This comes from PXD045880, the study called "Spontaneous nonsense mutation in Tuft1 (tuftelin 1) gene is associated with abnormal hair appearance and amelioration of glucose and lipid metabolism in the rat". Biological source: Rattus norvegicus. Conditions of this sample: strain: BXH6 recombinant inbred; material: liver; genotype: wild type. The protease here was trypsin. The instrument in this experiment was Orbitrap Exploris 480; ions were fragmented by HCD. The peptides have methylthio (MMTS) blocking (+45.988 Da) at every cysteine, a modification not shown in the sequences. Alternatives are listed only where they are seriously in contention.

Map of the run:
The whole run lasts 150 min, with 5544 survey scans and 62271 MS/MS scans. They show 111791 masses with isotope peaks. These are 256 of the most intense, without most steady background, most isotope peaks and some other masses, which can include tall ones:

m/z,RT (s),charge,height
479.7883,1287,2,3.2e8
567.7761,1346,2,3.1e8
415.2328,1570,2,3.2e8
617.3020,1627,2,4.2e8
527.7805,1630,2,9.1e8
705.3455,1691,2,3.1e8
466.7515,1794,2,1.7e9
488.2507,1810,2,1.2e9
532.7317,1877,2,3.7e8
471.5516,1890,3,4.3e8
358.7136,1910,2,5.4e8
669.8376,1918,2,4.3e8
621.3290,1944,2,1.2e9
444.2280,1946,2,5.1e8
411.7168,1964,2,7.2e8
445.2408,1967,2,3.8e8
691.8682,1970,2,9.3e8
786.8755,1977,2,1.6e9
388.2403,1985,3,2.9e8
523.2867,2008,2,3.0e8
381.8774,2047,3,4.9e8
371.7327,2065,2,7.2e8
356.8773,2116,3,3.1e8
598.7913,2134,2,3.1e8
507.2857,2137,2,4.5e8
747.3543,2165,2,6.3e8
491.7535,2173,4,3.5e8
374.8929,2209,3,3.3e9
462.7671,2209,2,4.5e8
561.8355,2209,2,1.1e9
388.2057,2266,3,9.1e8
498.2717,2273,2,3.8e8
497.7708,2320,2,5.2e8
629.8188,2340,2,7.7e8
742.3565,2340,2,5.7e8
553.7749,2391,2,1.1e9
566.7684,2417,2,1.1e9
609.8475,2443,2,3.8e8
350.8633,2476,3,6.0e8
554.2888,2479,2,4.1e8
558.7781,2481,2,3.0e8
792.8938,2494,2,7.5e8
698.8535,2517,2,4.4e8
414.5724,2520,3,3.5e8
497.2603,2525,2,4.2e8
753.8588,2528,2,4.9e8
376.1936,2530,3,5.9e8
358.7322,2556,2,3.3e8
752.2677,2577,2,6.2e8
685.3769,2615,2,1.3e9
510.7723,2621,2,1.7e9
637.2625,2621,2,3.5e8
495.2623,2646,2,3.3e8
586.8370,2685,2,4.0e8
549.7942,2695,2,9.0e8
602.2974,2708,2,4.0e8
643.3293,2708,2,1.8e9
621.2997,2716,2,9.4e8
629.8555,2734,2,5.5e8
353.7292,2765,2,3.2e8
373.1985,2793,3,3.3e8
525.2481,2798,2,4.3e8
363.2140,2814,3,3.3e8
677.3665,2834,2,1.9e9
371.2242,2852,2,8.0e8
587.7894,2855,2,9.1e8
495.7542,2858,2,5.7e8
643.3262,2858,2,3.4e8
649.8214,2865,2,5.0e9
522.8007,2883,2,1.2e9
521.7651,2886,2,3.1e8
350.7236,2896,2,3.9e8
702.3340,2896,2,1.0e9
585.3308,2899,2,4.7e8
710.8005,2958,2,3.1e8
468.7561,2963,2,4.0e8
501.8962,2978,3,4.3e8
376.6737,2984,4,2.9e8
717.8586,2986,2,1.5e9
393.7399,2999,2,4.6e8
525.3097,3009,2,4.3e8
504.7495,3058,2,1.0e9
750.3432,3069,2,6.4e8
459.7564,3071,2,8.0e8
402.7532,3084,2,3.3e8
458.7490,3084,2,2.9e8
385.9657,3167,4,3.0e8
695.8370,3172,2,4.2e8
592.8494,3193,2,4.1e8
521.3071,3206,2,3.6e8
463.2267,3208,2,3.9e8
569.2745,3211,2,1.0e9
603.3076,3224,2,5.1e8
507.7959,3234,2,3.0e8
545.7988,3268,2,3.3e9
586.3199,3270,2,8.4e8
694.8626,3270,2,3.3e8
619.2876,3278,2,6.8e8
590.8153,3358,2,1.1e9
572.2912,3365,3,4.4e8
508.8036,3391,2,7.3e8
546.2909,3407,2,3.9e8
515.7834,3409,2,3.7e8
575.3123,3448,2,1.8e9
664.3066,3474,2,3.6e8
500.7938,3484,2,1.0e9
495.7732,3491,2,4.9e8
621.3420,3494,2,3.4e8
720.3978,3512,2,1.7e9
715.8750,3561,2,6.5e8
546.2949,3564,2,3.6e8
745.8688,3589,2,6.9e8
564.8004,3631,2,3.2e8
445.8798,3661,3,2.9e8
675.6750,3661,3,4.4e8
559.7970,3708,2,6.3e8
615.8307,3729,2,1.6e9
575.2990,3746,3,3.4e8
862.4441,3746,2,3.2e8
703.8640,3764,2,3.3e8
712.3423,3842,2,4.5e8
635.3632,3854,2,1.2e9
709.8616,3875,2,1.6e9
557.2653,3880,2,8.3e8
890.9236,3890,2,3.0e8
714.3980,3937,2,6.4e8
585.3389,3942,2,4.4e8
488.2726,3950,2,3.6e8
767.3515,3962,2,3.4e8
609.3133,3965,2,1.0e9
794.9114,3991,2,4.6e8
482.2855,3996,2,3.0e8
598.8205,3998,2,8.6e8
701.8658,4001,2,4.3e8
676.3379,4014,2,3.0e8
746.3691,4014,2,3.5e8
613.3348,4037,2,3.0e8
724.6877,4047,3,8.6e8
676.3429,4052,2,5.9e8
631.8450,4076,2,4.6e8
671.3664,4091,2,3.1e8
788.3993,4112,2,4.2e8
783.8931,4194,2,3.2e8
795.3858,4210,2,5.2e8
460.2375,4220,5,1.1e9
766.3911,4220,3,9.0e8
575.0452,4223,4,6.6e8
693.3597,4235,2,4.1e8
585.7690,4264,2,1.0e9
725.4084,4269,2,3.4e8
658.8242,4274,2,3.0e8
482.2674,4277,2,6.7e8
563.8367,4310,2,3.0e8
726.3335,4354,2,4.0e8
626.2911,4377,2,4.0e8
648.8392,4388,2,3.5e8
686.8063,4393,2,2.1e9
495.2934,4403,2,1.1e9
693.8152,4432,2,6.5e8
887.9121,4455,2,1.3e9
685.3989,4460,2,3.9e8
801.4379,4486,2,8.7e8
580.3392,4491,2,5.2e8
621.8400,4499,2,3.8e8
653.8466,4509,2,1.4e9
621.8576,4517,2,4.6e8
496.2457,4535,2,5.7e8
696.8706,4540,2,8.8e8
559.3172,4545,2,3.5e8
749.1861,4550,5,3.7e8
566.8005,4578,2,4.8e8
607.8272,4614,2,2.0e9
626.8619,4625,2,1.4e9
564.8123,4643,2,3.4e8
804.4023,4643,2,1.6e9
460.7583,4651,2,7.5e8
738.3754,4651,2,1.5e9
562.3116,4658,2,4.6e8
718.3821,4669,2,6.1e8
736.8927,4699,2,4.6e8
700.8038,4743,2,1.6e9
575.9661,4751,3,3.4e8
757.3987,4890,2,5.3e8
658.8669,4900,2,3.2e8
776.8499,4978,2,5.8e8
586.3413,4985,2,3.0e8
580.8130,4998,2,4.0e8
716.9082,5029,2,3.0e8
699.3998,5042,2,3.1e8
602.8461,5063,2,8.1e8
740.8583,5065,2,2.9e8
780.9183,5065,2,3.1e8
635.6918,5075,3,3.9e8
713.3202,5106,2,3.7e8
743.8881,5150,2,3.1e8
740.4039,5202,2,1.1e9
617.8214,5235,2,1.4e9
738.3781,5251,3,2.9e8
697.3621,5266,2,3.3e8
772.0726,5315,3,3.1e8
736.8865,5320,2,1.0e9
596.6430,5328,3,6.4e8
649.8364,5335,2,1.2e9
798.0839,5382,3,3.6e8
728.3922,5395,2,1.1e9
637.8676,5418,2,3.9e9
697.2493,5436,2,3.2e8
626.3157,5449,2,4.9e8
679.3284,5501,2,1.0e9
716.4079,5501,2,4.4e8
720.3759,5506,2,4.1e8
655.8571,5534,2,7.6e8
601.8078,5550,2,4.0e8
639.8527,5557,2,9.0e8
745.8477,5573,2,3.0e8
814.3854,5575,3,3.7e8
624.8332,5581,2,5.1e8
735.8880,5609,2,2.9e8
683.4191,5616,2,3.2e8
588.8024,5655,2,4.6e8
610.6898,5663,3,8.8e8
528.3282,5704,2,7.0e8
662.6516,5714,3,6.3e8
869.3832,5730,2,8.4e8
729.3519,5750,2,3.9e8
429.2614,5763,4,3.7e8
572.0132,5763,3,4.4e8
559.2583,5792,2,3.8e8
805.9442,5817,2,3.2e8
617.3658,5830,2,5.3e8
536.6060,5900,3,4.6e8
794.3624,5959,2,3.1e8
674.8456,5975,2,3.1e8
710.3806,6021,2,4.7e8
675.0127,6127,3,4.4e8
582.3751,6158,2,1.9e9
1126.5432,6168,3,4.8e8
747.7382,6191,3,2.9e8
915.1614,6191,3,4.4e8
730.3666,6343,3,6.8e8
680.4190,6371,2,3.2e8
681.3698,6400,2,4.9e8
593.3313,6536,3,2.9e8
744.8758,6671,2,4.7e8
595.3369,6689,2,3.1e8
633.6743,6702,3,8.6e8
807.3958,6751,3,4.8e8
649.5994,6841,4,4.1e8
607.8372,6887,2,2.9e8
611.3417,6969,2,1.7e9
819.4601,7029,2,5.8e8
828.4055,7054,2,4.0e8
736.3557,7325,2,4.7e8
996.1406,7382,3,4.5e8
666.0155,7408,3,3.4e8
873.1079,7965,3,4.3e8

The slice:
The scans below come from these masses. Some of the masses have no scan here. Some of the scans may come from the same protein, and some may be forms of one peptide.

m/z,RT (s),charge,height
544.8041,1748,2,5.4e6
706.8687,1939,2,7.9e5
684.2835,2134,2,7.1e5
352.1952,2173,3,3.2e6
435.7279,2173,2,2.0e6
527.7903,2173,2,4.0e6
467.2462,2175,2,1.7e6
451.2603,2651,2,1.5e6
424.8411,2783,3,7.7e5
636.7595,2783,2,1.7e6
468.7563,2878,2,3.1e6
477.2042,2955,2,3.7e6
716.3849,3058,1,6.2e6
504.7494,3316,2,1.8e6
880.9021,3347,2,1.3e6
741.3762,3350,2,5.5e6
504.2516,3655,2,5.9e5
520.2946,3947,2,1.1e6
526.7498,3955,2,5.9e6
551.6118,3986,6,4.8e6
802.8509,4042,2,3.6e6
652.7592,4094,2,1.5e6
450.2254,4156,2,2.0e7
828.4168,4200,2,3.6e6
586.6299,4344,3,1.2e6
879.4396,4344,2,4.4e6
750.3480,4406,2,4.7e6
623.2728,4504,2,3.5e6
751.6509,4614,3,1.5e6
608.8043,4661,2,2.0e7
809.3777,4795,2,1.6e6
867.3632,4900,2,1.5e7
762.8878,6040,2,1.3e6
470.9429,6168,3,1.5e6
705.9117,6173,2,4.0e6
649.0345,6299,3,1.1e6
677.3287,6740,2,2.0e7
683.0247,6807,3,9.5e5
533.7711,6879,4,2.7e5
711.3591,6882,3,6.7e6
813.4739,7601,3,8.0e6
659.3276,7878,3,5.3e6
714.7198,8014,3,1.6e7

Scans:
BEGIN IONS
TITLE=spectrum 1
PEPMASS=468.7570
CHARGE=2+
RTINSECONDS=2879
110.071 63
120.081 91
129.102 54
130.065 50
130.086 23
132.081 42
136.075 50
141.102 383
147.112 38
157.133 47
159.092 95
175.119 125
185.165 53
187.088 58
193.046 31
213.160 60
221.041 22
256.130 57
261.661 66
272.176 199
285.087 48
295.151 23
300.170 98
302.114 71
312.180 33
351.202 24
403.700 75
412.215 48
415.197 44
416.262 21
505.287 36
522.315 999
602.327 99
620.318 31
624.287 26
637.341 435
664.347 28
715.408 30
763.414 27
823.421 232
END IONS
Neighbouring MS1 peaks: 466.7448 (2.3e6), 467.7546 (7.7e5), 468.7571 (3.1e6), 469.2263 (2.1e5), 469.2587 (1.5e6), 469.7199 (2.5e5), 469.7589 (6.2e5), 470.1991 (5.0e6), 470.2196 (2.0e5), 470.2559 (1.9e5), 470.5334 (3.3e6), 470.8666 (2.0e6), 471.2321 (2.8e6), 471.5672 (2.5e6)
Marked peaks:
ion	m/z
y4	522.315
y5	637.341
y6	823.421
a2	272.176
y1	175.119
b2	300.170
W immonium	159.092
y6-NH3^2+	403.700
int(WD)	302.114
y4^2+	261.661
H immonium	110.071
y6^2+	412.215
b3	415.197
y4-NH3	505.287
y2	312.180
y5-NH3	620.318
y2-NH3	295.151
Plausible peptides:
1. IWDPIHR - high
From: Tripeptidyl-peptidase 2 (Tpp2, Q64560)

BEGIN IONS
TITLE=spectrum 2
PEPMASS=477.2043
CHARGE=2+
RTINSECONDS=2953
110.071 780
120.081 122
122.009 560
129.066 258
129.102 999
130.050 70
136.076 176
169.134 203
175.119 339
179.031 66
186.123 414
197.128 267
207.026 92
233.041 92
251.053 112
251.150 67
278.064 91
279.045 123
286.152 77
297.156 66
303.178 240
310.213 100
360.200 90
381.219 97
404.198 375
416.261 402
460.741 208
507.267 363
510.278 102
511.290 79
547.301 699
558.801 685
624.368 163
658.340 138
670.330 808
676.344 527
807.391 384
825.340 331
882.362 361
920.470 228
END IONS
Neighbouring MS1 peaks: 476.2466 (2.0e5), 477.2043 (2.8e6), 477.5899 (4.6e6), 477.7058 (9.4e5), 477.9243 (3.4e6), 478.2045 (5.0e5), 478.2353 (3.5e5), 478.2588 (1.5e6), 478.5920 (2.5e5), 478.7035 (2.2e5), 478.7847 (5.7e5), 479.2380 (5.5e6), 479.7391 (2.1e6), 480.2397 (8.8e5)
Marked peaks:
ion	m/z
y4	547.301
y5	676.344
y3	416.261
y7	882.362
y1	175.119
y6	825.340
b2	129.066
y2	303.178
y5-H2O	658.340
b3	278.064
y2-NH3	286.152
Plausible peptides:
1. AGCEMLQR - high
From: Secernin-2 (Scrn2, Q6AYR8)

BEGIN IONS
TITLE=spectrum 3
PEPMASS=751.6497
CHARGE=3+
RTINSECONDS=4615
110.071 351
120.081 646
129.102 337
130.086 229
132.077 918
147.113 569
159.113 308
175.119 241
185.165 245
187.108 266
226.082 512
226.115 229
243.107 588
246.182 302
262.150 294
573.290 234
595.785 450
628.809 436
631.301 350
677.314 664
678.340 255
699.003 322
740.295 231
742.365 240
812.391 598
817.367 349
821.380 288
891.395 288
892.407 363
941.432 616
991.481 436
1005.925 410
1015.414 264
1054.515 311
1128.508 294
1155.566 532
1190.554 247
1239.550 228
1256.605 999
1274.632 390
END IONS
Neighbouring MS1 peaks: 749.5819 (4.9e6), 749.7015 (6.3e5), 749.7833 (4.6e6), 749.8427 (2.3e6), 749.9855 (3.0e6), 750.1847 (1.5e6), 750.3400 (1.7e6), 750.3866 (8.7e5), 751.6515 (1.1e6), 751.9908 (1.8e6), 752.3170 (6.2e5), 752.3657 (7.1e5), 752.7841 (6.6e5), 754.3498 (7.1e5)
Marked peaks:
ion	m/z
y11	1256.605
F immonium	120.081
y8	941.432
y7	812.391
b2	243.107
y1	147.113
y10	1155.566
b2-NH3	226.082
y11^2+	628.809
y17^2+	1005.925
H immonium	110.071
y14^2+	817.367
y1-H2O	129.102
y9	1054.515
y2	246.182
y12^2+	678.340
y1-NH3	130.086
Plausible peptides:
1. NQDDFECVTTLEGHENEVK - fairly high
From: Probable cytosolic iron-sulfur protein assembly protein CIAO1 (Ciao1, Q5M7T1)

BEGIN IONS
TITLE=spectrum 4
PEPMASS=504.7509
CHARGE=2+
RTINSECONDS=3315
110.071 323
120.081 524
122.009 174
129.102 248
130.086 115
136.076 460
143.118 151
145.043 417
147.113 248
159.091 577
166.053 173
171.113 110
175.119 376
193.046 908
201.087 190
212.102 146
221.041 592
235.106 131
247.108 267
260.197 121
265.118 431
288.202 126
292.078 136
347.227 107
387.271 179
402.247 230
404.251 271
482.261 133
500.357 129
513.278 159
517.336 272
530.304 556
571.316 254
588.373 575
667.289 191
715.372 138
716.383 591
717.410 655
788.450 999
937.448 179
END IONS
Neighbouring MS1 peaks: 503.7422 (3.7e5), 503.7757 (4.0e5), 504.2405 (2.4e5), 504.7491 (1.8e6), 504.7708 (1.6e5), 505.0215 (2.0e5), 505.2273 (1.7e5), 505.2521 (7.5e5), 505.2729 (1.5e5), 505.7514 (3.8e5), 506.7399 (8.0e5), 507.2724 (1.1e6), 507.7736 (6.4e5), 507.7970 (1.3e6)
Marked peaks:
ion	m/z
y8	788.450
a2	193.046
y7	717.410
b2	221.041
y6	588.373
y5	517.336
y4	404.251
y1-H2O	129.102
y1	147.113
int(AE)	201.087
y9	937.448
int(LG-CO)	143.118
b3	292.078
y2	260.197
y1-NH3	130.086
int(LG)	171.113
y3	347.227
Plausible peptides:
1. ACAEALGSLK - high
From: Mammary tumor virus receptor 2, isoform CRA_a (Znrd2, A6HZ96)

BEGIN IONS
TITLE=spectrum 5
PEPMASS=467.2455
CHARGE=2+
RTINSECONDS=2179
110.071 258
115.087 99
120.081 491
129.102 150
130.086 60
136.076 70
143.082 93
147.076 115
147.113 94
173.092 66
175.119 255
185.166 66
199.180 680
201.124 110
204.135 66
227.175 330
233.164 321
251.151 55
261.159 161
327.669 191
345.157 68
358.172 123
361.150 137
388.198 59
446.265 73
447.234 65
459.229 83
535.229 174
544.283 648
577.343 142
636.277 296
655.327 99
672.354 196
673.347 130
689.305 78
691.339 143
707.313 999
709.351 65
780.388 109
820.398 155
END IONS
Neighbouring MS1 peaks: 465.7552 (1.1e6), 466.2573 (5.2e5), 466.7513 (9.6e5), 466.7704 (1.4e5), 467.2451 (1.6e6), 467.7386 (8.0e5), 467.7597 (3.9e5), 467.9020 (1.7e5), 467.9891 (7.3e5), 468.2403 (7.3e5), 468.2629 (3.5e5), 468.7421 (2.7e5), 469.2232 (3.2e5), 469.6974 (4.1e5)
Marked peaks:
ion	m/z
y7	707.313
a2	199.180
b2	227.175
y6	636.277
y1	175.119
y5	535.229
y8	820.398
y7-H2O	689.305
y7-H2O^2+	345.157
int(AT)	173.092
Plausible peptides:
1. LLATGGMDR - high
From: Autophagy-related protein 16-1 (Atg16l1, A0A0G2K9U6)

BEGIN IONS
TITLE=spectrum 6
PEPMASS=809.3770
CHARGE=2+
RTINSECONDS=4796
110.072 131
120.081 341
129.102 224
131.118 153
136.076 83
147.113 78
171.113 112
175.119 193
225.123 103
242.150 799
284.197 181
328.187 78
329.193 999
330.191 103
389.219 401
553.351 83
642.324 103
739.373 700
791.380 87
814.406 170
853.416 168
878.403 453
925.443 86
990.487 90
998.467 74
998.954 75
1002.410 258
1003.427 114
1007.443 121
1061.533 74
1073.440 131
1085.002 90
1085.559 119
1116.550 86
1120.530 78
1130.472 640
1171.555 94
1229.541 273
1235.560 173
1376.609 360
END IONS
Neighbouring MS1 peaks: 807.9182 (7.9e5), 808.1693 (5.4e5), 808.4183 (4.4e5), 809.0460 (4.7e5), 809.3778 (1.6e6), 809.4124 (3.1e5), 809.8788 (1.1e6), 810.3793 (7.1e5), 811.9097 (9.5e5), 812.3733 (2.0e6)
Marked peaks:
ion	m/z
y3	329.193
b2	242.150
y7	739.373
y11	1130.472
b3	389.219
y13	1376.609
F immonium	120.081
y12	1229.541
y9	1002.410
y1	175.119
y8	853.416
y6	642.324
b2-NH3	225.123
Plausible peptides:
1. IQFVGACNPPTDPGR - high
From: Cytoplasmic dynein 1 heavy chain 1 (Dync1h1, P38650)

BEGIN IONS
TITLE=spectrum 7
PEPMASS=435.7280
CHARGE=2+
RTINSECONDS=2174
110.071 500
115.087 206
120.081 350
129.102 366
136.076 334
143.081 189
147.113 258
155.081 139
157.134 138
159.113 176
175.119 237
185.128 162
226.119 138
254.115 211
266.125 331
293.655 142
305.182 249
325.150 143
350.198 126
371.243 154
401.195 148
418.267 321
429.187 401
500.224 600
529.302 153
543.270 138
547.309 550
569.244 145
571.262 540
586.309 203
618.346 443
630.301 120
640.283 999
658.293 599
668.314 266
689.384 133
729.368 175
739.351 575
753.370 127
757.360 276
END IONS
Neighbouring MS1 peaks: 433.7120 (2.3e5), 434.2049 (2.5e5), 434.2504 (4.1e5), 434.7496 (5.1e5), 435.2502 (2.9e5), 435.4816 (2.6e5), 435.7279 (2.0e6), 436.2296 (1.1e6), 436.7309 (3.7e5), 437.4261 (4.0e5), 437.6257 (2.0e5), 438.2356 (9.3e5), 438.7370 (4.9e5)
Marked peaks:
ion	m/z
y6-H2O	640.283
y6	658.293
y7-H2O	739.351
y5	571.262
H immonium	110.071
y7	757.360
y1	175.119
Plausible peptides:
1. IVSGSHDR - medium
From: Autophagy-related protein 16-1 (Atg16l1, A0A0G2K9U6), if the peptide is right

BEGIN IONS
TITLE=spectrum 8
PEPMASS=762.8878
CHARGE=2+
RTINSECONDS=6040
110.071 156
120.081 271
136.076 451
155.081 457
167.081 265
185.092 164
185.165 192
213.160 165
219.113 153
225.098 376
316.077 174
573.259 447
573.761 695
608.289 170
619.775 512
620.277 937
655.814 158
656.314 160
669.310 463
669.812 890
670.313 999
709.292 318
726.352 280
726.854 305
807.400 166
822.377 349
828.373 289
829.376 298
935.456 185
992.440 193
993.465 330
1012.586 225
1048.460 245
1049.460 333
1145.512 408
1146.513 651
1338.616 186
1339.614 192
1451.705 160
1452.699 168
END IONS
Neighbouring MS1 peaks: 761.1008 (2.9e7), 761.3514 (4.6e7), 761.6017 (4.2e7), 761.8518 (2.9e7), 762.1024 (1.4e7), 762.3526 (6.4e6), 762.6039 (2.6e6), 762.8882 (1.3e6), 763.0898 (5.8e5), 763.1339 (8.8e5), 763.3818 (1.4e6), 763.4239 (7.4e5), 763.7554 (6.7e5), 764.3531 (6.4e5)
Marked peaks:
ion	m/z
y9	993.465
F immonium	120.081
y8	807.400
b2	219.113
Plausible peptides:
1. AFAELWAFDAAQGK - low
From: Protein AMBP (Ambp, Q64240), if the peptide is right

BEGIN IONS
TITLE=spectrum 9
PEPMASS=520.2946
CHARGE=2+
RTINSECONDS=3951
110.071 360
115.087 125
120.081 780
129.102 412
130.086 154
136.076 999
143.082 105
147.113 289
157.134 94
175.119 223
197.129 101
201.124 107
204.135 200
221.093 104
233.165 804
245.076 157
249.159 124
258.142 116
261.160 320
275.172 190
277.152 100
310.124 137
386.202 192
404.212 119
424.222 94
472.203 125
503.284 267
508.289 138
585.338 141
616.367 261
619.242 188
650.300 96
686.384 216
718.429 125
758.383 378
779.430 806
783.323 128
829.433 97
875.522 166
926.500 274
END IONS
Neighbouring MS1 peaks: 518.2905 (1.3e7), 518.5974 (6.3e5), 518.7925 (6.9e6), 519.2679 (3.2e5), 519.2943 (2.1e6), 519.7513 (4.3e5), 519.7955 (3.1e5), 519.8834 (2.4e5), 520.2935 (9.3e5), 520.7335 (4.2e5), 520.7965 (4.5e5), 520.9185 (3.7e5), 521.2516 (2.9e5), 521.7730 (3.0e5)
Marked peaks:
ion	m/z
Y immonium	136.076
y6	779.430
a2	233.165
F immonium	120.081
y1-H2O	129.102
b2	261.160
y1	147.113
y7	926.500
y4	503.284
y5	616.367
y3-H2O	386.202
y2	275.172
y1-NH3	130.086
int(YL-CO)	249.159
y3	404.212
y2-NH3	258.142
int(YL)	277.152
b3	424.222
Plausible peptides:
1. IFYLVEQK - high
From: histidine--tRNA ligase (Hars2, F1M9C9)

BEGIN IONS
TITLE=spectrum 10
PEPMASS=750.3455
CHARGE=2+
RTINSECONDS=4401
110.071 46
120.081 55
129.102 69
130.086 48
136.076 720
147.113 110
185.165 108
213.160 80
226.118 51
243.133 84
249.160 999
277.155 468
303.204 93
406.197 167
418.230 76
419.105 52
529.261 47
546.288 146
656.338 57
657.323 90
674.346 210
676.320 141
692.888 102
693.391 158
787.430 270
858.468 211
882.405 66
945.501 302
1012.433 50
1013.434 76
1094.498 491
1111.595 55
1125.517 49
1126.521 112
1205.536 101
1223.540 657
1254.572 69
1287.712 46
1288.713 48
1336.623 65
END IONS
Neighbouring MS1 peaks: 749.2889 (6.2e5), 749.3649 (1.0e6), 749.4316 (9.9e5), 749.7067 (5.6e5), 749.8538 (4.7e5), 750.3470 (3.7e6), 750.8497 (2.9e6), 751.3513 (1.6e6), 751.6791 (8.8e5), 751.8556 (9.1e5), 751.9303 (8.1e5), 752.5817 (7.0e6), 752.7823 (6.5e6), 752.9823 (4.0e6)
Marked peaks:
ion	m/z
a2	249.160
Y immonium	136.076
y11	1223.540
y10	1094.498
b2	277.155
y9	945.501
y7	787.430
y8	858.468
y6	674.346
b3	406.197
y5	546.288
y1	147.113
y11-H2O	1205.536
y3	303.204
y6-NH3	657.323
int(LE)	243.133
y4	418.230
y1-H2O	129.102
y12	1336.623
y6-H2O	656.338
y1-NH3	130.086
y5-NH3	529.261
Plausible peptides:
1. YLECSALQQDGVK - high
From: Rho-related GTP-binding protein RhoG (Rhog, Q32PX6)

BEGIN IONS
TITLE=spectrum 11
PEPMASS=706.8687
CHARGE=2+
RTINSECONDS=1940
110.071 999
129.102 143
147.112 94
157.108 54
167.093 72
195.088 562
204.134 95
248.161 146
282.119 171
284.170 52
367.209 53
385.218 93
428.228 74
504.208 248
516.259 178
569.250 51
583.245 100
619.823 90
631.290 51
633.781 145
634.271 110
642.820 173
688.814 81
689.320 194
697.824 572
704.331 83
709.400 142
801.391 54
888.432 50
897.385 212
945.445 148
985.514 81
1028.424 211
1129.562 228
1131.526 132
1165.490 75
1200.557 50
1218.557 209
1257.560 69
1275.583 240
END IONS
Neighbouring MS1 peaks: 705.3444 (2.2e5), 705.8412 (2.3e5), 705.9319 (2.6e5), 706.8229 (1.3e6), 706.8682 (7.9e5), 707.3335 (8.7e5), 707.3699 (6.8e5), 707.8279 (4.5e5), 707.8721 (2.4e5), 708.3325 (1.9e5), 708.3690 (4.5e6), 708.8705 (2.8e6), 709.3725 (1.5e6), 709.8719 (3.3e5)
Marked peaks:
ion	m/z
H immonium	110.071
b10	1129.562
y9^2+	516.259
int(SGH)	282.119
y1-H2O	129.102
b6	709.400
y1	147.112
y11-H2O^2+	619.823
y6	704.331
b8	985.514
y4	428.228
y2	284.170
Plausible peptides:
1. RQPVLDFESGHK - fairly high
From: DDB1- and CUL4-associated factor 8 (Dcaf8, Q5U2M6)

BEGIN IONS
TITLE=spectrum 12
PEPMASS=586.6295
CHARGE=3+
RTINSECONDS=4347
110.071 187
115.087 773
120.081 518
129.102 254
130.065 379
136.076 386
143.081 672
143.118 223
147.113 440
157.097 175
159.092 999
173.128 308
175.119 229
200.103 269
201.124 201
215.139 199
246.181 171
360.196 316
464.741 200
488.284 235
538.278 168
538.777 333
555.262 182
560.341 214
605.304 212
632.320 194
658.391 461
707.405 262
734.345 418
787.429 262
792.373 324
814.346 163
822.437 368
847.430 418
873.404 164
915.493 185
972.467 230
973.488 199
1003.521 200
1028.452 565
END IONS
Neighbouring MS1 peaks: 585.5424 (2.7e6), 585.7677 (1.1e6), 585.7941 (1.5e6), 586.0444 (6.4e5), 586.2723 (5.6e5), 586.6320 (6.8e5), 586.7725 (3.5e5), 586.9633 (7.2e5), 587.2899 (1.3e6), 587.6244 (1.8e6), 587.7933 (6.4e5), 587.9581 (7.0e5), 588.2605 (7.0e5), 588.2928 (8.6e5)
Marked peaks:
ion	m/z
y6	658.391
y7	787.429
y4	488.284
y1	175.119
y8	915.493
Plausible peptides:
1. QEQQSLEQEGLEALR - fairly high
From: Secernin-2 (Scrn2, Q6AYR8)
Probable second peptide in the scan: AAGCDFTNVVK [z=2] - b2 143.081, y1 147.113, b3 200.103, y2 246.181, y5 560.341, y6 707.405, y7 822.437, y9 1028.452

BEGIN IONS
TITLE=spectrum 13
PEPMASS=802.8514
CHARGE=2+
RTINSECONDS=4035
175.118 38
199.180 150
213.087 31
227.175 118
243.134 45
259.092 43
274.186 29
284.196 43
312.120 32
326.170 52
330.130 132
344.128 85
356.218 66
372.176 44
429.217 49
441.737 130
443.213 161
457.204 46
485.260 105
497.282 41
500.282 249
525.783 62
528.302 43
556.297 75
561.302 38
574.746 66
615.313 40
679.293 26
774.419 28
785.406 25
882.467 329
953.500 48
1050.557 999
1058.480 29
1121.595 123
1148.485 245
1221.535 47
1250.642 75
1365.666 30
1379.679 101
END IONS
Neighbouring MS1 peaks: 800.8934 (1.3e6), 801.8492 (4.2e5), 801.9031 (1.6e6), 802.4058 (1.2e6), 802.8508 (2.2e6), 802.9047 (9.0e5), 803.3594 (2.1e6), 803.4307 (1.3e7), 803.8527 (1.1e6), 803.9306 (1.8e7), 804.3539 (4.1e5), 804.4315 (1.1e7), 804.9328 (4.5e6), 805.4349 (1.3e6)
Marked peaks:
ion	m/z
y10	1148.485
b3	344.128
y10^2+	574.746
a4	429.217
b4	457.204
y1	175.118
y5	679.293
Plausible peptides:
1. MPDLPGAEDEPYDR - fairly high
From: Kynurenine--oxoglutarate transaminase 1 (Kyat1, Q08415)

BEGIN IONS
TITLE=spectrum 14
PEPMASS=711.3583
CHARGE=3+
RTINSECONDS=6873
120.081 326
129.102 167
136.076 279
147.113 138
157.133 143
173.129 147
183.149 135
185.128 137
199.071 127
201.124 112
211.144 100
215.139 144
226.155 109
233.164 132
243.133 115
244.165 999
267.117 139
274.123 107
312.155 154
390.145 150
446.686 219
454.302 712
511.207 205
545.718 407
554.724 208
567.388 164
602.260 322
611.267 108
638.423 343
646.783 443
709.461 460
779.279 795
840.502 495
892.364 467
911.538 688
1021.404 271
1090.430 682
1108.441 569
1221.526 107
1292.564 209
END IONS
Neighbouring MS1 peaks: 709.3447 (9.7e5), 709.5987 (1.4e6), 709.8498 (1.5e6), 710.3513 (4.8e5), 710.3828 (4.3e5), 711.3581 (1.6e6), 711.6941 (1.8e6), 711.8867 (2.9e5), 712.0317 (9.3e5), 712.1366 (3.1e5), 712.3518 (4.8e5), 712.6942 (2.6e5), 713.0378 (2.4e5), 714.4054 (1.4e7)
Marked peaks:
ion	m/z
y2	244.165
b7	779.279
y4	454.302
y9	911.538
b10-H2O	1090.430
b10	1108.441
y8	840.502
b8	892.364
y7	709.461
b12^2+	646.783
b10-H2O^2+	545.718
y6	638.423
b11-H2O^2+	602.260
b9	1021.404
b8^2+	446.686
b12	1292.564
b10^2+	554.724
b9^2+	511.207
y1-H2O	129.102
y5	567.388
b7^2+	390.145
int(SI-CO)	173.129
int(IE-CO)	215.139
int(AI-CO)	157.133
y1	147.113
int(AI)	185.128
int(IP-CO)	183.149
int(IE)	243.133
int(SI)	201.124
y2-H2O	226.155
b11^2+	611.267
b11	1221.526
int(AMA)	274.123
int(IP)	211.144
Plausible peptides:
1. RGTDECAIESIAMAAIPIPK - high
From: Dipeptidyl peptidase 1 (Ctsc, P80067)

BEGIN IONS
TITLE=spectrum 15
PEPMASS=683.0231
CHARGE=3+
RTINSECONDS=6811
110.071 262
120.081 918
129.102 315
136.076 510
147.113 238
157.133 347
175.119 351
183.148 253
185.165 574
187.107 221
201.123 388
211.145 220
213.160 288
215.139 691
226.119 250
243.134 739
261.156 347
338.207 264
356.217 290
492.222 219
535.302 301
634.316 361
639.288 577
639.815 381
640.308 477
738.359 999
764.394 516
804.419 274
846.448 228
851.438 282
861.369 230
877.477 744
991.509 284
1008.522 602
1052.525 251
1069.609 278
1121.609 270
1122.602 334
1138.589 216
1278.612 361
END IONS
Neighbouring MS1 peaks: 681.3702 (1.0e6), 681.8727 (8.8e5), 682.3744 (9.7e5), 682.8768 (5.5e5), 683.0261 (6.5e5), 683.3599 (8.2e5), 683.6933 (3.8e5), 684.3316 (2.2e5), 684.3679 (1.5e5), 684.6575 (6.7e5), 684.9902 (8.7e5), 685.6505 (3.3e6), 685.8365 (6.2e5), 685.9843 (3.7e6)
Marked peaks:
ion	m/z
y6	738.359
F immonium	120.081
y5	639.288
a2	201.123
y11^2+	639.815
y11	1278.612
y1	175.119
y7	851.438
y9	1052.525
y4	492.222
Plausible peptides:
1. EVALSVGIPENSIVFMADR - fairly high
From: Protein AMBP (Ambp, Q64240)

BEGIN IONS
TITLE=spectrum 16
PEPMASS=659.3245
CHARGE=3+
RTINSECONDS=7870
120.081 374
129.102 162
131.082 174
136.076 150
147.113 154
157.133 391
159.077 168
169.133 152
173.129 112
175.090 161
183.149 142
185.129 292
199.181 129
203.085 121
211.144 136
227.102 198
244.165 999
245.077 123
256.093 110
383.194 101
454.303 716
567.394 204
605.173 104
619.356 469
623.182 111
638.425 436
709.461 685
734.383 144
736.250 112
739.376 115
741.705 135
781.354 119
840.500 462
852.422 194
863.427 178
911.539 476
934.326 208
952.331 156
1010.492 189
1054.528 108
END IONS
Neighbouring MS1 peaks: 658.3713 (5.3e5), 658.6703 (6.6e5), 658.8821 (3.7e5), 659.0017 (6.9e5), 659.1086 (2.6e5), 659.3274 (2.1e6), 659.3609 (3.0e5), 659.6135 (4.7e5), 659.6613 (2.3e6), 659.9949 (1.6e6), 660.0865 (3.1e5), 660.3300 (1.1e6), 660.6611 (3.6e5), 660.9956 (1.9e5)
Relative to scan 14, this peptide measures about 156.10 Da lighter. Recurring here: that scan's y1, y2, y4, y6, y7, y8 and y9. Moved by the same mass: scan 14's b7 to 623.182 (b6 here), b10 to 952.331 (b9 here).
Marked peaks:
ion	m/z
y2	244.165
y4	454.303
y7	709.461
y9	911.539
y8	840.500
y6	638.425
int(AI-CO)	157.133
int(AI)	185.129
b9-H2O	934.326
a2	131.082
b2	159.077
y1-H2O	129.102
int(AM-CO)	175.090
b9	952.331
y1	147.113
int(IP-CO)	183.149
int(IP)	211.144
int(DE)	245.077
int(AM)	203.085
b6	623.182
b3-H2O	256.093
b6-H2O	605.173
Plausible peptides:
1. GTDECAIESIAMAAIPIPK - high
From: Dipeptidyl peptidase 1 (Ctsc, P80067)

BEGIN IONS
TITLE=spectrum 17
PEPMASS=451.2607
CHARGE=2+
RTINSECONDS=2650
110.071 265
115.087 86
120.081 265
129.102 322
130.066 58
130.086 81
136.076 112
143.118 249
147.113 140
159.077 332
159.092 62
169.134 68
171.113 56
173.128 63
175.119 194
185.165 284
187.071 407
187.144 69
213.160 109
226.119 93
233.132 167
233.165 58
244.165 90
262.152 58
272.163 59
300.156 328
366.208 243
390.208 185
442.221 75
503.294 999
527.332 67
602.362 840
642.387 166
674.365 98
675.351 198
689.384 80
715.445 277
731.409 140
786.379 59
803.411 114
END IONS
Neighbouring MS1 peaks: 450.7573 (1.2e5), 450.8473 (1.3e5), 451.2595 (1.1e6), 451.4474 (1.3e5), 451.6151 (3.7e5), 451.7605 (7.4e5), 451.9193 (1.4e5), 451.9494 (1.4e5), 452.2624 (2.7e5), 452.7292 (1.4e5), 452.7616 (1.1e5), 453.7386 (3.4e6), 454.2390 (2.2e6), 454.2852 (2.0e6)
Marked peaks:
ion	m/z
y4	503.294
y5	602.362
b2	187.071
a2	159.077
b3	300.156
int(LV-CO)	185.165
y6	715.445
y1	175.119
y3	390.208
int(LV)	213.160
a3	272.163
y2	262.152
Plausible peptides:
1. DALVLQSR - high
From: Probable cytosolic iron-sulfur protein assembly protein CIAO1 (Ciao1, Q5M7T1)

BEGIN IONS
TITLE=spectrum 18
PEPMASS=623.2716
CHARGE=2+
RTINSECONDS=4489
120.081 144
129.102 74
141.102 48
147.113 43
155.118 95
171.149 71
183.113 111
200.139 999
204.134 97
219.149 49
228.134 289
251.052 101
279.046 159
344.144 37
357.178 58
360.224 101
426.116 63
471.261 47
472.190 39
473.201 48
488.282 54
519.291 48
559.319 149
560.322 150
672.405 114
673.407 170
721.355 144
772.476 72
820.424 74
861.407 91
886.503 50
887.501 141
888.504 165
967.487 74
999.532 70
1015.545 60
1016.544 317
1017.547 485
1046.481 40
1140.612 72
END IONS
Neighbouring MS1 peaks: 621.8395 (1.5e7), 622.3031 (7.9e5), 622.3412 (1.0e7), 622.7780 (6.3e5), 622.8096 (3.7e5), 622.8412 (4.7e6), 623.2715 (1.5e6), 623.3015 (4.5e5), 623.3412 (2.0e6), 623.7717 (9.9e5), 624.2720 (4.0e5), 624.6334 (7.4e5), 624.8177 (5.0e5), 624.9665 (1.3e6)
Marked peaks:
ion	m/z
b2	279.046
F immonium	120.081
y6	721.355
a2	251.052
y1-H2O	129.102
y7	820.424
y8	967.487
b3	426.116
y1	147.113
Plausible peptides:
1. CEFVMEVTNK - fairly high
From: UTP--glucose-1-phosphate uridylyltransferase (Ugp2, A0A9K3Y8H8)

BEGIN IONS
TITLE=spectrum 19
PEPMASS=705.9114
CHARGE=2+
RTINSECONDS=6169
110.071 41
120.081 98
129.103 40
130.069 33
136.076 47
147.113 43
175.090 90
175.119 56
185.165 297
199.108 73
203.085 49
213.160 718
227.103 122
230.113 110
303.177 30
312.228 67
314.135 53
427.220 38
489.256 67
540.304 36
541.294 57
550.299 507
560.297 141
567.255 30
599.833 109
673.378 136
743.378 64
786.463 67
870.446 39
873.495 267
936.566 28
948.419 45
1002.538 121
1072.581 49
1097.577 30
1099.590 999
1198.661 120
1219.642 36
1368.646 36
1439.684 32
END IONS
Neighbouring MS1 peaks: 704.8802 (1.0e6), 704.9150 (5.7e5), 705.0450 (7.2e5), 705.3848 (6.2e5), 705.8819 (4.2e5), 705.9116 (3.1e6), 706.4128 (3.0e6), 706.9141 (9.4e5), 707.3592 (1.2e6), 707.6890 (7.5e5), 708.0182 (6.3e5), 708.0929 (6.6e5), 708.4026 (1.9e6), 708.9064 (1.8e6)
Marked peaks:
ion	m/z
y9	1099.590
b2	213.160
y9^2+	550.299
a2	185.165
y7	873.495
y4	560.297
y5	673.378
int(PE)	227.103
y8	1002.538
y10	1198.661
y10^2+	599.833
int(PE-CO)	199.108
y3	489.256
y6	786.463
b3	312.228
y9-H2O^2+	541.294
y1	175.119
int(PES)	314.135
int(PESL)	427.220
int(PESLL)	540.304
y2	303.177
Plausible peptides:
1. LVVPESLLAWQR - high
From: Phospholipase B-like 1 (Plbd1, Q5U2V4)

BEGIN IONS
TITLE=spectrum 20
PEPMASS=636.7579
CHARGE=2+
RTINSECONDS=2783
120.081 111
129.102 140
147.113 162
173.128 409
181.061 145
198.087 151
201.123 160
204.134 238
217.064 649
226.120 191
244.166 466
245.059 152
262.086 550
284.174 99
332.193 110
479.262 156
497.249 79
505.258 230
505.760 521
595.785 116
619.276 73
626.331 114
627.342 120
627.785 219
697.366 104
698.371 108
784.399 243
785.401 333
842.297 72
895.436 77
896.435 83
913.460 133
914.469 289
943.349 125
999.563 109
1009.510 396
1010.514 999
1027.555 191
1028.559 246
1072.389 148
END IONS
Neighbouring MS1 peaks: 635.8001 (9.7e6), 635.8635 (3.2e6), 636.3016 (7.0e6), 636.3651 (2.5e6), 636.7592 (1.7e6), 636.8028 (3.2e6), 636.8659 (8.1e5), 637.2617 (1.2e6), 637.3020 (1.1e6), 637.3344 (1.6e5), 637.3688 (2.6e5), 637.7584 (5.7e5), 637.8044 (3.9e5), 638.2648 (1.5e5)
Marked peaks:
ion	m/z
a2	173.128
y1	147.113
b2	201.123
y8	1072.389
y1-H2O	129.102
y7	943.349
y2	284.174
y6	842.297
Plausible peptides:
1. SLETCMYDHK - fairly high
From: Cytoplasmic dynein 1 heavy chain 1 (Dync1h1, P38650)
Probable second peptide in the scan: M(+15.99)NPQSAFFQGK [z=2] - y2 204.134, b2 262.086, y3 332.193, y4 479.262, y5 626.331, y6 697.366, y7 784.399, y9 1009.510

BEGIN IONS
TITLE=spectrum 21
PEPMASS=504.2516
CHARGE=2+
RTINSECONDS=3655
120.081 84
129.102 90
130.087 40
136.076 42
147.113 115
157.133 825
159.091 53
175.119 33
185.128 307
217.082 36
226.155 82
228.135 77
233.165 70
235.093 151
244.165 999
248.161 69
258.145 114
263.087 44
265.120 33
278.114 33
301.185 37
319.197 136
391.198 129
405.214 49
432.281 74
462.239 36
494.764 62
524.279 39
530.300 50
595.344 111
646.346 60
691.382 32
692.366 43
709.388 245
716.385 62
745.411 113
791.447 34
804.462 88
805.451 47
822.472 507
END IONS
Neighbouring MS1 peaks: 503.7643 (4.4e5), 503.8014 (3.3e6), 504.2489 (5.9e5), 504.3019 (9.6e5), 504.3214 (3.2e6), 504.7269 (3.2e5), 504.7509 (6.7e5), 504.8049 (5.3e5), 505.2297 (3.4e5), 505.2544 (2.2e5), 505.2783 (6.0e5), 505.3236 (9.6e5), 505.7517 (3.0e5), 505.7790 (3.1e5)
Marked peaks:
ion	m/z
a2	235.093
y1	147.113
y2-NH3	258.145
y6	745.411
y1-H2O	129.102
y5	646.346
b2	263.087
y1-NH3	130.087
Plausible peptides:
1. CLVEELQK - fairly high
From: Cytochrome P450 2C23 (Cyp2c23, P24470)

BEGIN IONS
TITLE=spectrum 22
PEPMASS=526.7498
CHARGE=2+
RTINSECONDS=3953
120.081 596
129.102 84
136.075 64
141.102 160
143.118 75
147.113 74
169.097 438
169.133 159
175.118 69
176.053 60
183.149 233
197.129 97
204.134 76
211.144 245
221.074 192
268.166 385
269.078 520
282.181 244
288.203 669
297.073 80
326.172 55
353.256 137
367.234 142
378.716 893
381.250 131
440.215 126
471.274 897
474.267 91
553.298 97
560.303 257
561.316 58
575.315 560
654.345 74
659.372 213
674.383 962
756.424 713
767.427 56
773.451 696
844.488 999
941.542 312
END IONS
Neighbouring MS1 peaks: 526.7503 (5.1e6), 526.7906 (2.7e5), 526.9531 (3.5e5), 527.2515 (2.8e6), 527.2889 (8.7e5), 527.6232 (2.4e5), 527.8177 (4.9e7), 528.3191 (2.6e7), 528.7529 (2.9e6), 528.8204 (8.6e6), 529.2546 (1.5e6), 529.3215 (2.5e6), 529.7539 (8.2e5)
Marked peaks:
ion	m/z
y7^2+	378.716
y7	756.424
F immonium	120.081
a2	269.078
y5	560.303
y6	659.372
int(PVEN)	440.215
int(PVENI)	553.298
y1-H2O	129.102
b2	297.073
y2	204.134
y1	147.113
int(PVE)	326.172
Plausible peptides:
1. FCPVENIGK - high
From: Mitochondrial-processing peptidase subunit alpha (Pmpca, P20069)

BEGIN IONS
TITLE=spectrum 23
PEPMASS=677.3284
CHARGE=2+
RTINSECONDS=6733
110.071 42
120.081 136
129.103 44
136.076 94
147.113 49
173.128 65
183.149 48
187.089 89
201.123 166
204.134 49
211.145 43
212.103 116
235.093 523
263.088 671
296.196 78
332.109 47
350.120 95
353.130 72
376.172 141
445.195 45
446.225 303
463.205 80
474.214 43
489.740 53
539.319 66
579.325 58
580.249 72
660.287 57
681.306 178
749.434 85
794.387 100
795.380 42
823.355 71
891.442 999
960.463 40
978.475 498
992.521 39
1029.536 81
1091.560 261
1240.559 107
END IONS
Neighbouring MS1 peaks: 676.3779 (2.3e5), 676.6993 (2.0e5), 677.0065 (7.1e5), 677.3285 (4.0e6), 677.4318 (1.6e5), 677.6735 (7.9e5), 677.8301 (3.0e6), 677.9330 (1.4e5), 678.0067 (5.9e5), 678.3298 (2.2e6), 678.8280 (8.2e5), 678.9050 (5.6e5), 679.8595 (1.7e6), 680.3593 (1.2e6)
Marked peaks:
ion	m/z
y8	891.442
b2	263.088
a2	235.093
y9	978.475
y8^2+	446.225
y10	1091.560
y6	681.306
int(LS)	201.123
b3	376.172
y11	1240.559
y7	794.387
int(CLS)	350.120
b4	463.205
y3	353.130
int(PLTNL)	539.319
int(LS-CO)	173.128
y9^2+	489.740
y2	204.134
y1	147.113
int(PL-CO)	183.149
int(CLS-H2O)	332.109
b4-H2O	445.195
y1-H2O	129.103
int(PL)	211.145
y9-H2O	960.463
Plausible peptides:
1. LCLSPLTNLCGK - high
From: All-trans-retinol dehydrogenase [NAD(+)] ADH4 (Adh4, Q64563)

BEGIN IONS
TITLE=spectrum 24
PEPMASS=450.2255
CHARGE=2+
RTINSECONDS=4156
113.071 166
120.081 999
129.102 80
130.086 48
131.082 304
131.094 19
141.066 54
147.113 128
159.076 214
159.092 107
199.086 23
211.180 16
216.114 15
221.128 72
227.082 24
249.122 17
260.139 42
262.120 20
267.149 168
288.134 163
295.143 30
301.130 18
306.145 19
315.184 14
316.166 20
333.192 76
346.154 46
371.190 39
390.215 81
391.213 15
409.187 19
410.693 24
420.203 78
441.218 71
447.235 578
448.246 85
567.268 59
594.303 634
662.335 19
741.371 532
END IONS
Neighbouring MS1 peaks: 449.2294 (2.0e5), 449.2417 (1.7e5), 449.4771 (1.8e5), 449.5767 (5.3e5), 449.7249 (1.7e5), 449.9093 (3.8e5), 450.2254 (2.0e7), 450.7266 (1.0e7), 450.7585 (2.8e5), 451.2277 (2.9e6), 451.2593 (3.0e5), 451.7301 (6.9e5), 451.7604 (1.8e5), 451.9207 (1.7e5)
Marked peaks:
ion	m/z
F immonium	120.081
y5	594.303
y4	447.235
y6	741.371
a2	131.082
b2	159.076
int(FF-CO)	267.149
b3-H2O	288.134
y1	147.113
W immonium	159.092
y3	390.215
y1-H2O	129.102
y2	333.192
int(TF-CO)	221.128
precursor-H2O^2+	441.218
b2-H2O	141.066
y1-NH3	130.086
y6^2+	371.190
int(FF)	295.143
y2-NH3	316.166
int(FGG)	262.120
b3	306.145
int(FFGG)	409.187
int(GGW)	301.130
int(TF)	249.122
y2-H2O	315.184
Plausible peptides:
1. GTFFGGWK - high
From: All-trans-retinol dehydrogenase [NAD(+)] ADH4 (Adh4, Q64563)

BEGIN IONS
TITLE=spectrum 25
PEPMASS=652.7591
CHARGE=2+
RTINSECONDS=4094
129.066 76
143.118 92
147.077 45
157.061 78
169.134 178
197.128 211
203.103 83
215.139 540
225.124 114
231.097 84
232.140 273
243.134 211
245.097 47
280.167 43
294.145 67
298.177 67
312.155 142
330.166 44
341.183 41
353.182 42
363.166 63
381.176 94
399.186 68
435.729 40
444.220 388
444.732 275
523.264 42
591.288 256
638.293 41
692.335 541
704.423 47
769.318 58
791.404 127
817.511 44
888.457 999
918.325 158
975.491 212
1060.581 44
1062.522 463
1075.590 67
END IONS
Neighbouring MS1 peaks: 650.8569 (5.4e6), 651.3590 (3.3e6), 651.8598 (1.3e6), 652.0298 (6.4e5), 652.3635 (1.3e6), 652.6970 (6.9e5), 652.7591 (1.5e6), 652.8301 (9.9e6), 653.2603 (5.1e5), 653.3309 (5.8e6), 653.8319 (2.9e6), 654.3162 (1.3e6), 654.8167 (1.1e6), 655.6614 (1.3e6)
Marked peaks:
ion	m/z
y8	918.325
y7	769.318
y5	523.264
y6	638.293
Plausible peptides:
1. ESGICMDSGGFR - fairly high
2. ESIGCMDSGGFR - very low
The order of two neighbouring residues is in doubt.
From: Secernin-2 (Scrn2, Q6AYR8)
Probable second peptide in the scan: ELSSPVTFPDGR [z=2] - y2 232.140, b2 243.134, b3 330.166, y4 444.220, y5 591.288, y6 692.335, y7 791.404, y8 888.457, y9 975.491, y10 1062.522

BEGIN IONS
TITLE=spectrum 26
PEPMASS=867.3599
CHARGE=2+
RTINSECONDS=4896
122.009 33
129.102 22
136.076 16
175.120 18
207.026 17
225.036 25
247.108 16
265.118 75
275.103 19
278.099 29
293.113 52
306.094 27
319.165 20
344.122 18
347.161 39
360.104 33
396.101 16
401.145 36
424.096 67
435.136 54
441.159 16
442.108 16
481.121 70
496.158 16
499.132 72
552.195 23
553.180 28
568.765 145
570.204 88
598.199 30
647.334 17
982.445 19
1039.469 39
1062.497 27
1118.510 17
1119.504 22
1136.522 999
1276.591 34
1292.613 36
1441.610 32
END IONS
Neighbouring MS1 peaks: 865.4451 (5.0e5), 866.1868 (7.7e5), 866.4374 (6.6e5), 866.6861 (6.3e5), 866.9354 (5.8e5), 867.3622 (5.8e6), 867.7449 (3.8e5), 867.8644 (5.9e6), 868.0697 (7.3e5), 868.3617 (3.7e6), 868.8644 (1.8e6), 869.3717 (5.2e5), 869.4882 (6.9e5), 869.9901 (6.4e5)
Marked peaks:
ion	m/z
y10	1136.522
y10^2+	568.765
a5	570.204
a2	265.118
b4	499.132
b4-H2O	481.121
b3-H2O	424.096
b2	293.113
y9	1039.469
y12	1292.613
y13	1441.610
b5	598.199
int(CGV)	306.094
y10-NH3	1119.504
b2-H2O	275.103
y8	982.445
y1	175.120
y5	647.334
int(CG)	207.026
y10-H2O	1118.510
b3	442.108
Y immonium	136.076
Plausible peptides:
1. EYCGVPGDGYEELTR - high
From: Protein AMBP (Ambp, Q64240)

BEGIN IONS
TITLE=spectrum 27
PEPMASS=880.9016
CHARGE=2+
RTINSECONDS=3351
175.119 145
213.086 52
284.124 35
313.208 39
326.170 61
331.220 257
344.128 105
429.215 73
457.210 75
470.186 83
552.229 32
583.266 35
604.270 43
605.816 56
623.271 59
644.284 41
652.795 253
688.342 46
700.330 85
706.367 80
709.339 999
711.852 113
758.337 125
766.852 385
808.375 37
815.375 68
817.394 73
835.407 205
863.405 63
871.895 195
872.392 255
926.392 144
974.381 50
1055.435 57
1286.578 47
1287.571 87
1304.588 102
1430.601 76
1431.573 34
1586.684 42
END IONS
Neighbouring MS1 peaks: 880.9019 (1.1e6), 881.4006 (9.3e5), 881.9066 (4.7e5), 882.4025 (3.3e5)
Compared with scan 13, the neutral mass is about 156.10 Da heavier. Recurring here: scan 13's b3, b4 and y1. Moved by the same mass, divided by the ion's charge: scan 13's y5 to 835.407 (y6 here), y10 to 1304.588 (y11 here), y10^2+ to 652.795 (y11^2+ here).
Marked peaks:
ion	m/z
y12^2+	709.339
y13^2+	766.852
y2	331.220
precursor-NH3^2+	872.392
y11^2+	652.795
y6	835.407
precursor-H2O^2+	871.895
y1	175.119
b9	926.392
y13-NH3^2+	758.337
b3	344.128
y11	1304.588
y11-NH3	1287.571
y12-H2O^2+	700.330
int(PGAED)	470.186
y5	706.367
b4	457.210
y3-NH3	429.215
y6-H2O	817.394
y14^2+	815.375
int(PDL)	326.170
b10	1055.435
int(PD)	213.086
y11-H2O	1286.578
y10^2+	604.270
b14	1586.684
y11-NH3^2+	644.284
y2-H2O	313.208
Plausible peptides:
1. MPDLPGAEDEPYDRR - high
From: Kynurenine--oxoglutarate transaminase 1 (Kyat1, Q08415)

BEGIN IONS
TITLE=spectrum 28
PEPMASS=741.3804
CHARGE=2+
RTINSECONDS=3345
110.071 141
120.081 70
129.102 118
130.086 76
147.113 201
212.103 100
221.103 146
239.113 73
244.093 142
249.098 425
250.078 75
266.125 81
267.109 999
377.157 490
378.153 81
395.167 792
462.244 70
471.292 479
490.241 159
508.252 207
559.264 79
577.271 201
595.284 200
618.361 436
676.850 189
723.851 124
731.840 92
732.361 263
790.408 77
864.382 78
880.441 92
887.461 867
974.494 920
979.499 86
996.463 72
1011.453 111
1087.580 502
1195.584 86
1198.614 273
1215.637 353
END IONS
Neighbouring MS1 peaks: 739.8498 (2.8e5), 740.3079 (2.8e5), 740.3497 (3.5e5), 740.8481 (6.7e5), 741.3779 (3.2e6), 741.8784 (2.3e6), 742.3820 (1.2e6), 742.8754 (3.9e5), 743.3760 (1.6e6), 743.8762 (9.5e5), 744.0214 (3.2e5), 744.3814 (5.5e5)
Marked peaks:
ion	m/z
b2	267.109
y9	974.494
y8	887.461
b3	395.167
y10	1087.580
b3-H2O	377.157
y4	471.292
y5	618.361
b2-H2O	249.098
y11	1215.637
y11-NH3	1198.614
precursor-H2O^2+	732.361
b4	508.252
y1	147.113
b5-H2O	577.271
b5	595.284
y12^2+	676.850
b4-H2O	490.241
H immonium	110.071
y1-H2O	129.102
b9	1011.453
int(PN)	212.103
int(HQ)	266.125
b8	864.382
y7	790.408
y1-NH3	130.086
a2	239.113
F immonium	120.081
Plausible peptides:
1. EHQISPGDFPNLK - fairly high
From: EH domain-containing protein 3 (Ehd3, Q8R491)

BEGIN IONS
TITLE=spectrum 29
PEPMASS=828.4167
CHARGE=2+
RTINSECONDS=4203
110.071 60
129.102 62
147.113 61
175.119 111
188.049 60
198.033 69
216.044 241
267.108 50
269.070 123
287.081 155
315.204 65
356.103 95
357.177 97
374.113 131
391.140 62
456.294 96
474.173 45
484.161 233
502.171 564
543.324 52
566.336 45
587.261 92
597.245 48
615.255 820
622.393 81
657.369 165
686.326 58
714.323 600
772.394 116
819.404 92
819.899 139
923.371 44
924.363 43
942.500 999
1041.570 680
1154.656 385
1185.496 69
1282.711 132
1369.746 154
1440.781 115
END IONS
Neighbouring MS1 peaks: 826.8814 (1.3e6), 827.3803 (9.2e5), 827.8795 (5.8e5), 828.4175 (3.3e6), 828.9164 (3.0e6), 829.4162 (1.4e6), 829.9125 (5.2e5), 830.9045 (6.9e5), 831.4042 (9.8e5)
Marked peaks:
ion	m/z
precursor-NH3^2+	819.899
precursor-H2O^2+	819.404
y6	622.393
y3	315.204
y1-H2O	129.102
y1	147.113
H immonium	110.071
b2	267.108
Plausible peptides:
1. EHQDTFFEPPLPAK - fairly high
From: Polyamine oxidase (Paox, A0A8I6AEP5)

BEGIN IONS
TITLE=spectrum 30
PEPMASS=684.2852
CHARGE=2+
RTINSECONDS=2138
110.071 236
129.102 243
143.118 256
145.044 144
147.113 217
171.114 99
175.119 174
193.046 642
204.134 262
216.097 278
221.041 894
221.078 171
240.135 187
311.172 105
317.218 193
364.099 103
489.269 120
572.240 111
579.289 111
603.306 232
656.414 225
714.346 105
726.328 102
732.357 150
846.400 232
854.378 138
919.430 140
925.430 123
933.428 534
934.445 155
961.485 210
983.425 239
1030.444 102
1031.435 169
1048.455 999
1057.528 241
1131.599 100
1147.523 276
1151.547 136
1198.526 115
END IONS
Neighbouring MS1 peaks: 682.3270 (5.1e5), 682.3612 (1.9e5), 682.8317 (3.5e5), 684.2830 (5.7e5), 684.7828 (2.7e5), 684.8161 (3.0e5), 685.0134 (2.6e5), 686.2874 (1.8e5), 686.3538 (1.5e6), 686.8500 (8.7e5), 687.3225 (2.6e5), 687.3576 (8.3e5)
Marked peaks:
ion	m/z
y10	1048.455
b2	221.041
a2	193.046
y9	933.428
y11	1147.523
y2	204.134
int(LG-CO)	143.118
y1-H2O	129.102
y6	603.306
y8	846.400
y1	147.113
y3	317.218
y10-NH3	1031.435
y7	732.357
y5	489.269
y7-H2O	714.346
int(CVD)	364.099
y10-H2O	1030.444
int(LG)	171.114
Plausible peptides:
1. ACVDSNENGDLGK - high
From: Tripeptidyl-peptidase 2 (Tpp2, Q64560)

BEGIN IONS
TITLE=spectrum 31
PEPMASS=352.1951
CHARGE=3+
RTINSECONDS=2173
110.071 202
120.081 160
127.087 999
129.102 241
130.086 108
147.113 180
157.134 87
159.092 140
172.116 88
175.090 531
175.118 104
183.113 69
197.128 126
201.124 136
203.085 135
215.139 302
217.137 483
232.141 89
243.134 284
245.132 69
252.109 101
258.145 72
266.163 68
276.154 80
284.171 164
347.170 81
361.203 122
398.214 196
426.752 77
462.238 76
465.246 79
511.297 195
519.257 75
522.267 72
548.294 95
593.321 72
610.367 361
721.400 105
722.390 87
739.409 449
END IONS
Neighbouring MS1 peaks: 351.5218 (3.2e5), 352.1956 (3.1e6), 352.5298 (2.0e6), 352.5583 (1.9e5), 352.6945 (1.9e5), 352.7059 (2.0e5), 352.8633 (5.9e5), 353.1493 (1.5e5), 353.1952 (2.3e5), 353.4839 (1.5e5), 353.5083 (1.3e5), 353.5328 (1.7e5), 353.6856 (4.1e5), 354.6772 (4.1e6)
Marked peaks:
ion	m/z
a2	175.090
int(MI-CO)	217.137
y6	739.409
y5	610.367
int(IE-CO)	215.139
int(IE)	243.134
y1-H2O	129.102
H immonium	110.071
y3	398.214
y4	511.297
y1	147.113
y2	284.171
b2	203.085
y6-H2O^2+	361.203
y1-NH3	130.086
y6-H2O	721.400
int(NH)	252.109
y7^2+	426.752
int(MI)	245.132
y2-H2O	266.163
Plausible peptides:
1. AMIEVINHK - high
From: Tripeptidyl-peptidase 2 (Tpp2, Q64560)

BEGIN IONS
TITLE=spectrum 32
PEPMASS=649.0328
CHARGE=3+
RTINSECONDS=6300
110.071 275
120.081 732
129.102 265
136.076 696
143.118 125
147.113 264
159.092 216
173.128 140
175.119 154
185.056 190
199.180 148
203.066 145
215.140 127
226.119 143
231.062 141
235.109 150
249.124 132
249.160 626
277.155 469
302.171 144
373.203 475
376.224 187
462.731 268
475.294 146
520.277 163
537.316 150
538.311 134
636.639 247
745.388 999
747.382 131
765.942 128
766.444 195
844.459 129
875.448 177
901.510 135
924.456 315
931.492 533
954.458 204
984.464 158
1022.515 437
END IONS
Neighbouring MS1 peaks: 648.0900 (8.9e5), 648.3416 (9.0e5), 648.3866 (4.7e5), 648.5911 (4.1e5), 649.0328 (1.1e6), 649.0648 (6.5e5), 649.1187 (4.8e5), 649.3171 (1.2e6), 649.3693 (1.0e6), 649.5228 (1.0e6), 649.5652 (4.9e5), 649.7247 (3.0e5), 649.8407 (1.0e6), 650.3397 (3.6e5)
Marked peaks:
ion	m/z
y6	745.388
F immonium	120.081
Y immonium	136.076
a2	249.160
y8	931.492
y3	373.203
b2	277.155
y1-H2O	129.102
y1	147.113
b3	376.224
y4	520.277
b4	475.294
int(PQ)	226.119
b8	901.510
y7	844.459
Plausible peptides:
1. IYVVLAQNISVPQFPEK - high
From: Phosphatidylcholine transfer protein (Pctp, P53809)

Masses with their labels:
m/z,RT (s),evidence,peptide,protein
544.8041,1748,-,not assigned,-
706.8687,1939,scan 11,RQPVLDFESGHK,Dcaf8
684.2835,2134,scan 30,ACVDSNENGDLGK,Tpp2
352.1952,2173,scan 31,AMIEVINHK,Tpp2
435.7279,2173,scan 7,IVSGSHDR (uncertain),"Atg16l1, if the peptide is right"
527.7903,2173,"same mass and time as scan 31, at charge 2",AMIEVINHK,Tpp2
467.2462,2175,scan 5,LLATGGMDR,Atg16l1
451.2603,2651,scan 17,DALVLQSR,Ciao1
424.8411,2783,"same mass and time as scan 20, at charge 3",SLETCMYDHK,Dync1h1
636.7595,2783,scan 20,SLETCMYDHK,Dync1h1
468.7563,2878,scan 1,IWDPIHR,Tpp2
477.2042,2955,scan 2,AGCEMLQR,Scrn2
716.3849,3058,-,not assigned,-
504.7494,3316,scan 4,ACAEALGSLK,Znrd2
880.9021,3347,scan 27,MPDLPGAEDEPYDRR,Kyat1
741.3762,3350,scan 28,EHQISPGDFPNLK,Ehd3
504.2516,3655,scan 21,CLVEELQK,Cyp2c23
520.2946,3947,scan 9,IFYLVEQK,Hars2
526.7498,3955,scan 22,FCPVENIGK,Pmpca
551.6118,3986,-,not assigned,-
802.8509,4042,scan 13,MPDLPGAEDEPYDR,Kyat1
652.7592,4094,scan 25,ESGICMDSGGFR,Scrn2
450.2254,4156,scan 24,GTFFGGWK,Adh4
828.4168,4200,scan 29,EHQDTFFEPPLPAK,Paox
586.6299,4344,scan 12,QEQQSLEQEGLEALR,Scrn2
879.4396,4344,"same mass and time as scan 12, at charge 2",QEQQSLEQEGLEALR,Scrn2
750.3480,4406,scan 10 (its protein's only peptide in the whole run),YLECSALQQDGVK,Rhog (rests on one peptide)
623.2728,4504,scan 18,CEFVMEVTNK,Ugp2
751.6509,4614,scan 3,NQDDFECVTTLEGHENEVK,Ciao1
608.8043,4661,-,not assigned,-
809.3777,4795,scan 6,IQFVGACNPPTDPGR,Dync1h1
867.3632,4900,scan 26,EYCGVPGDGYEELTR,Ambp
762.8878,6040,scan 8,AFAELWAFDAAQGK (uncertain),"Ambp, if the peptide is right"
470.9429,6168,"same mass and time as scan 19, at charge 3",LVVPESLLAWQR,Plbd1
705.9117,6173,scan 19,LVVPESLLAWQR,Plbd1
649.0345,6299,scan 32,IYVVLAQNISVPQFPEK,Pctp
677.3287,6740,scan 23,LCLSPLTNLCGK,Adh4
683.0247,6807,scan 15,EVALSVGIPENSIVFMADR,Ambp
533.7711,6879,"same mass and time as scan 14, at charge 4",RGTDECAIESIAMAAIPIPK,Ctsc
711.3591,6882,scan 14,RGTDECAIESIAMAAIPIPK,Ctsc
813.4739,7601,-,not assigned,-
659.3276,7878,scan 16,GTDECAIESIAMAAIPIPK,Ctsc
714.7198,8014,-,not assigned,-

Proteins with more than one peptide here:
- Scans 1, 30 and 31: 3 peptides of Tripeptidyl-peptidase 2 (Tpp2, Q64560). These scans cover residues 137-143, 208-220 and 313-321 of its 1249 residues.
- Scans 2, 12 and 25: 3 peptides of Secernin-2 (Scrn2, Q6AYR8). These scans cover residues 248-255, 273-284 and 379-393 of its 423 residues.
- Scans 3 and 17: 2 peptides of Probable cytosolic iron-sulfur protein assembly protein CIAO1 (Ciao1, Q5M7T1). These scans cover residues 3-10 and 91-109 of its 339 residues.
- Scans 6 and 20: 2 peptides of Cytoplasmic dynein 1 heavy chain 1 (Dync1h1, P38650). These scans cover residues 861-870 and 2704-2718 of its 4644 residues.
- Scans 13 and 27: 2 peptides of Kynurenine--oxoglutarate transaminase 1 (Kyat1, Q08415). These scans cover residues 351-365 of its 423 residues.
- Scans 14 and 16: 2 peptides of Dipeptidyl peptidase 1 (Ctsc, P80067). These scans cover residues 442-461 of its 462 residues.
- Scans 15 and 26: 2 peptides of Protein AMBP (Ambp, Q64240). These scans cover residues 166-184 and 334-348 of its 349 residues. Scan 8 may belong here too.
- Scans 23 and 24: 2 peptides of All-trans-retinol dehydrogenase [NAD(+)] ADH4 (Adh4, Q64563). These scans cover residues 103-114 and 319-326 of its 377 residues.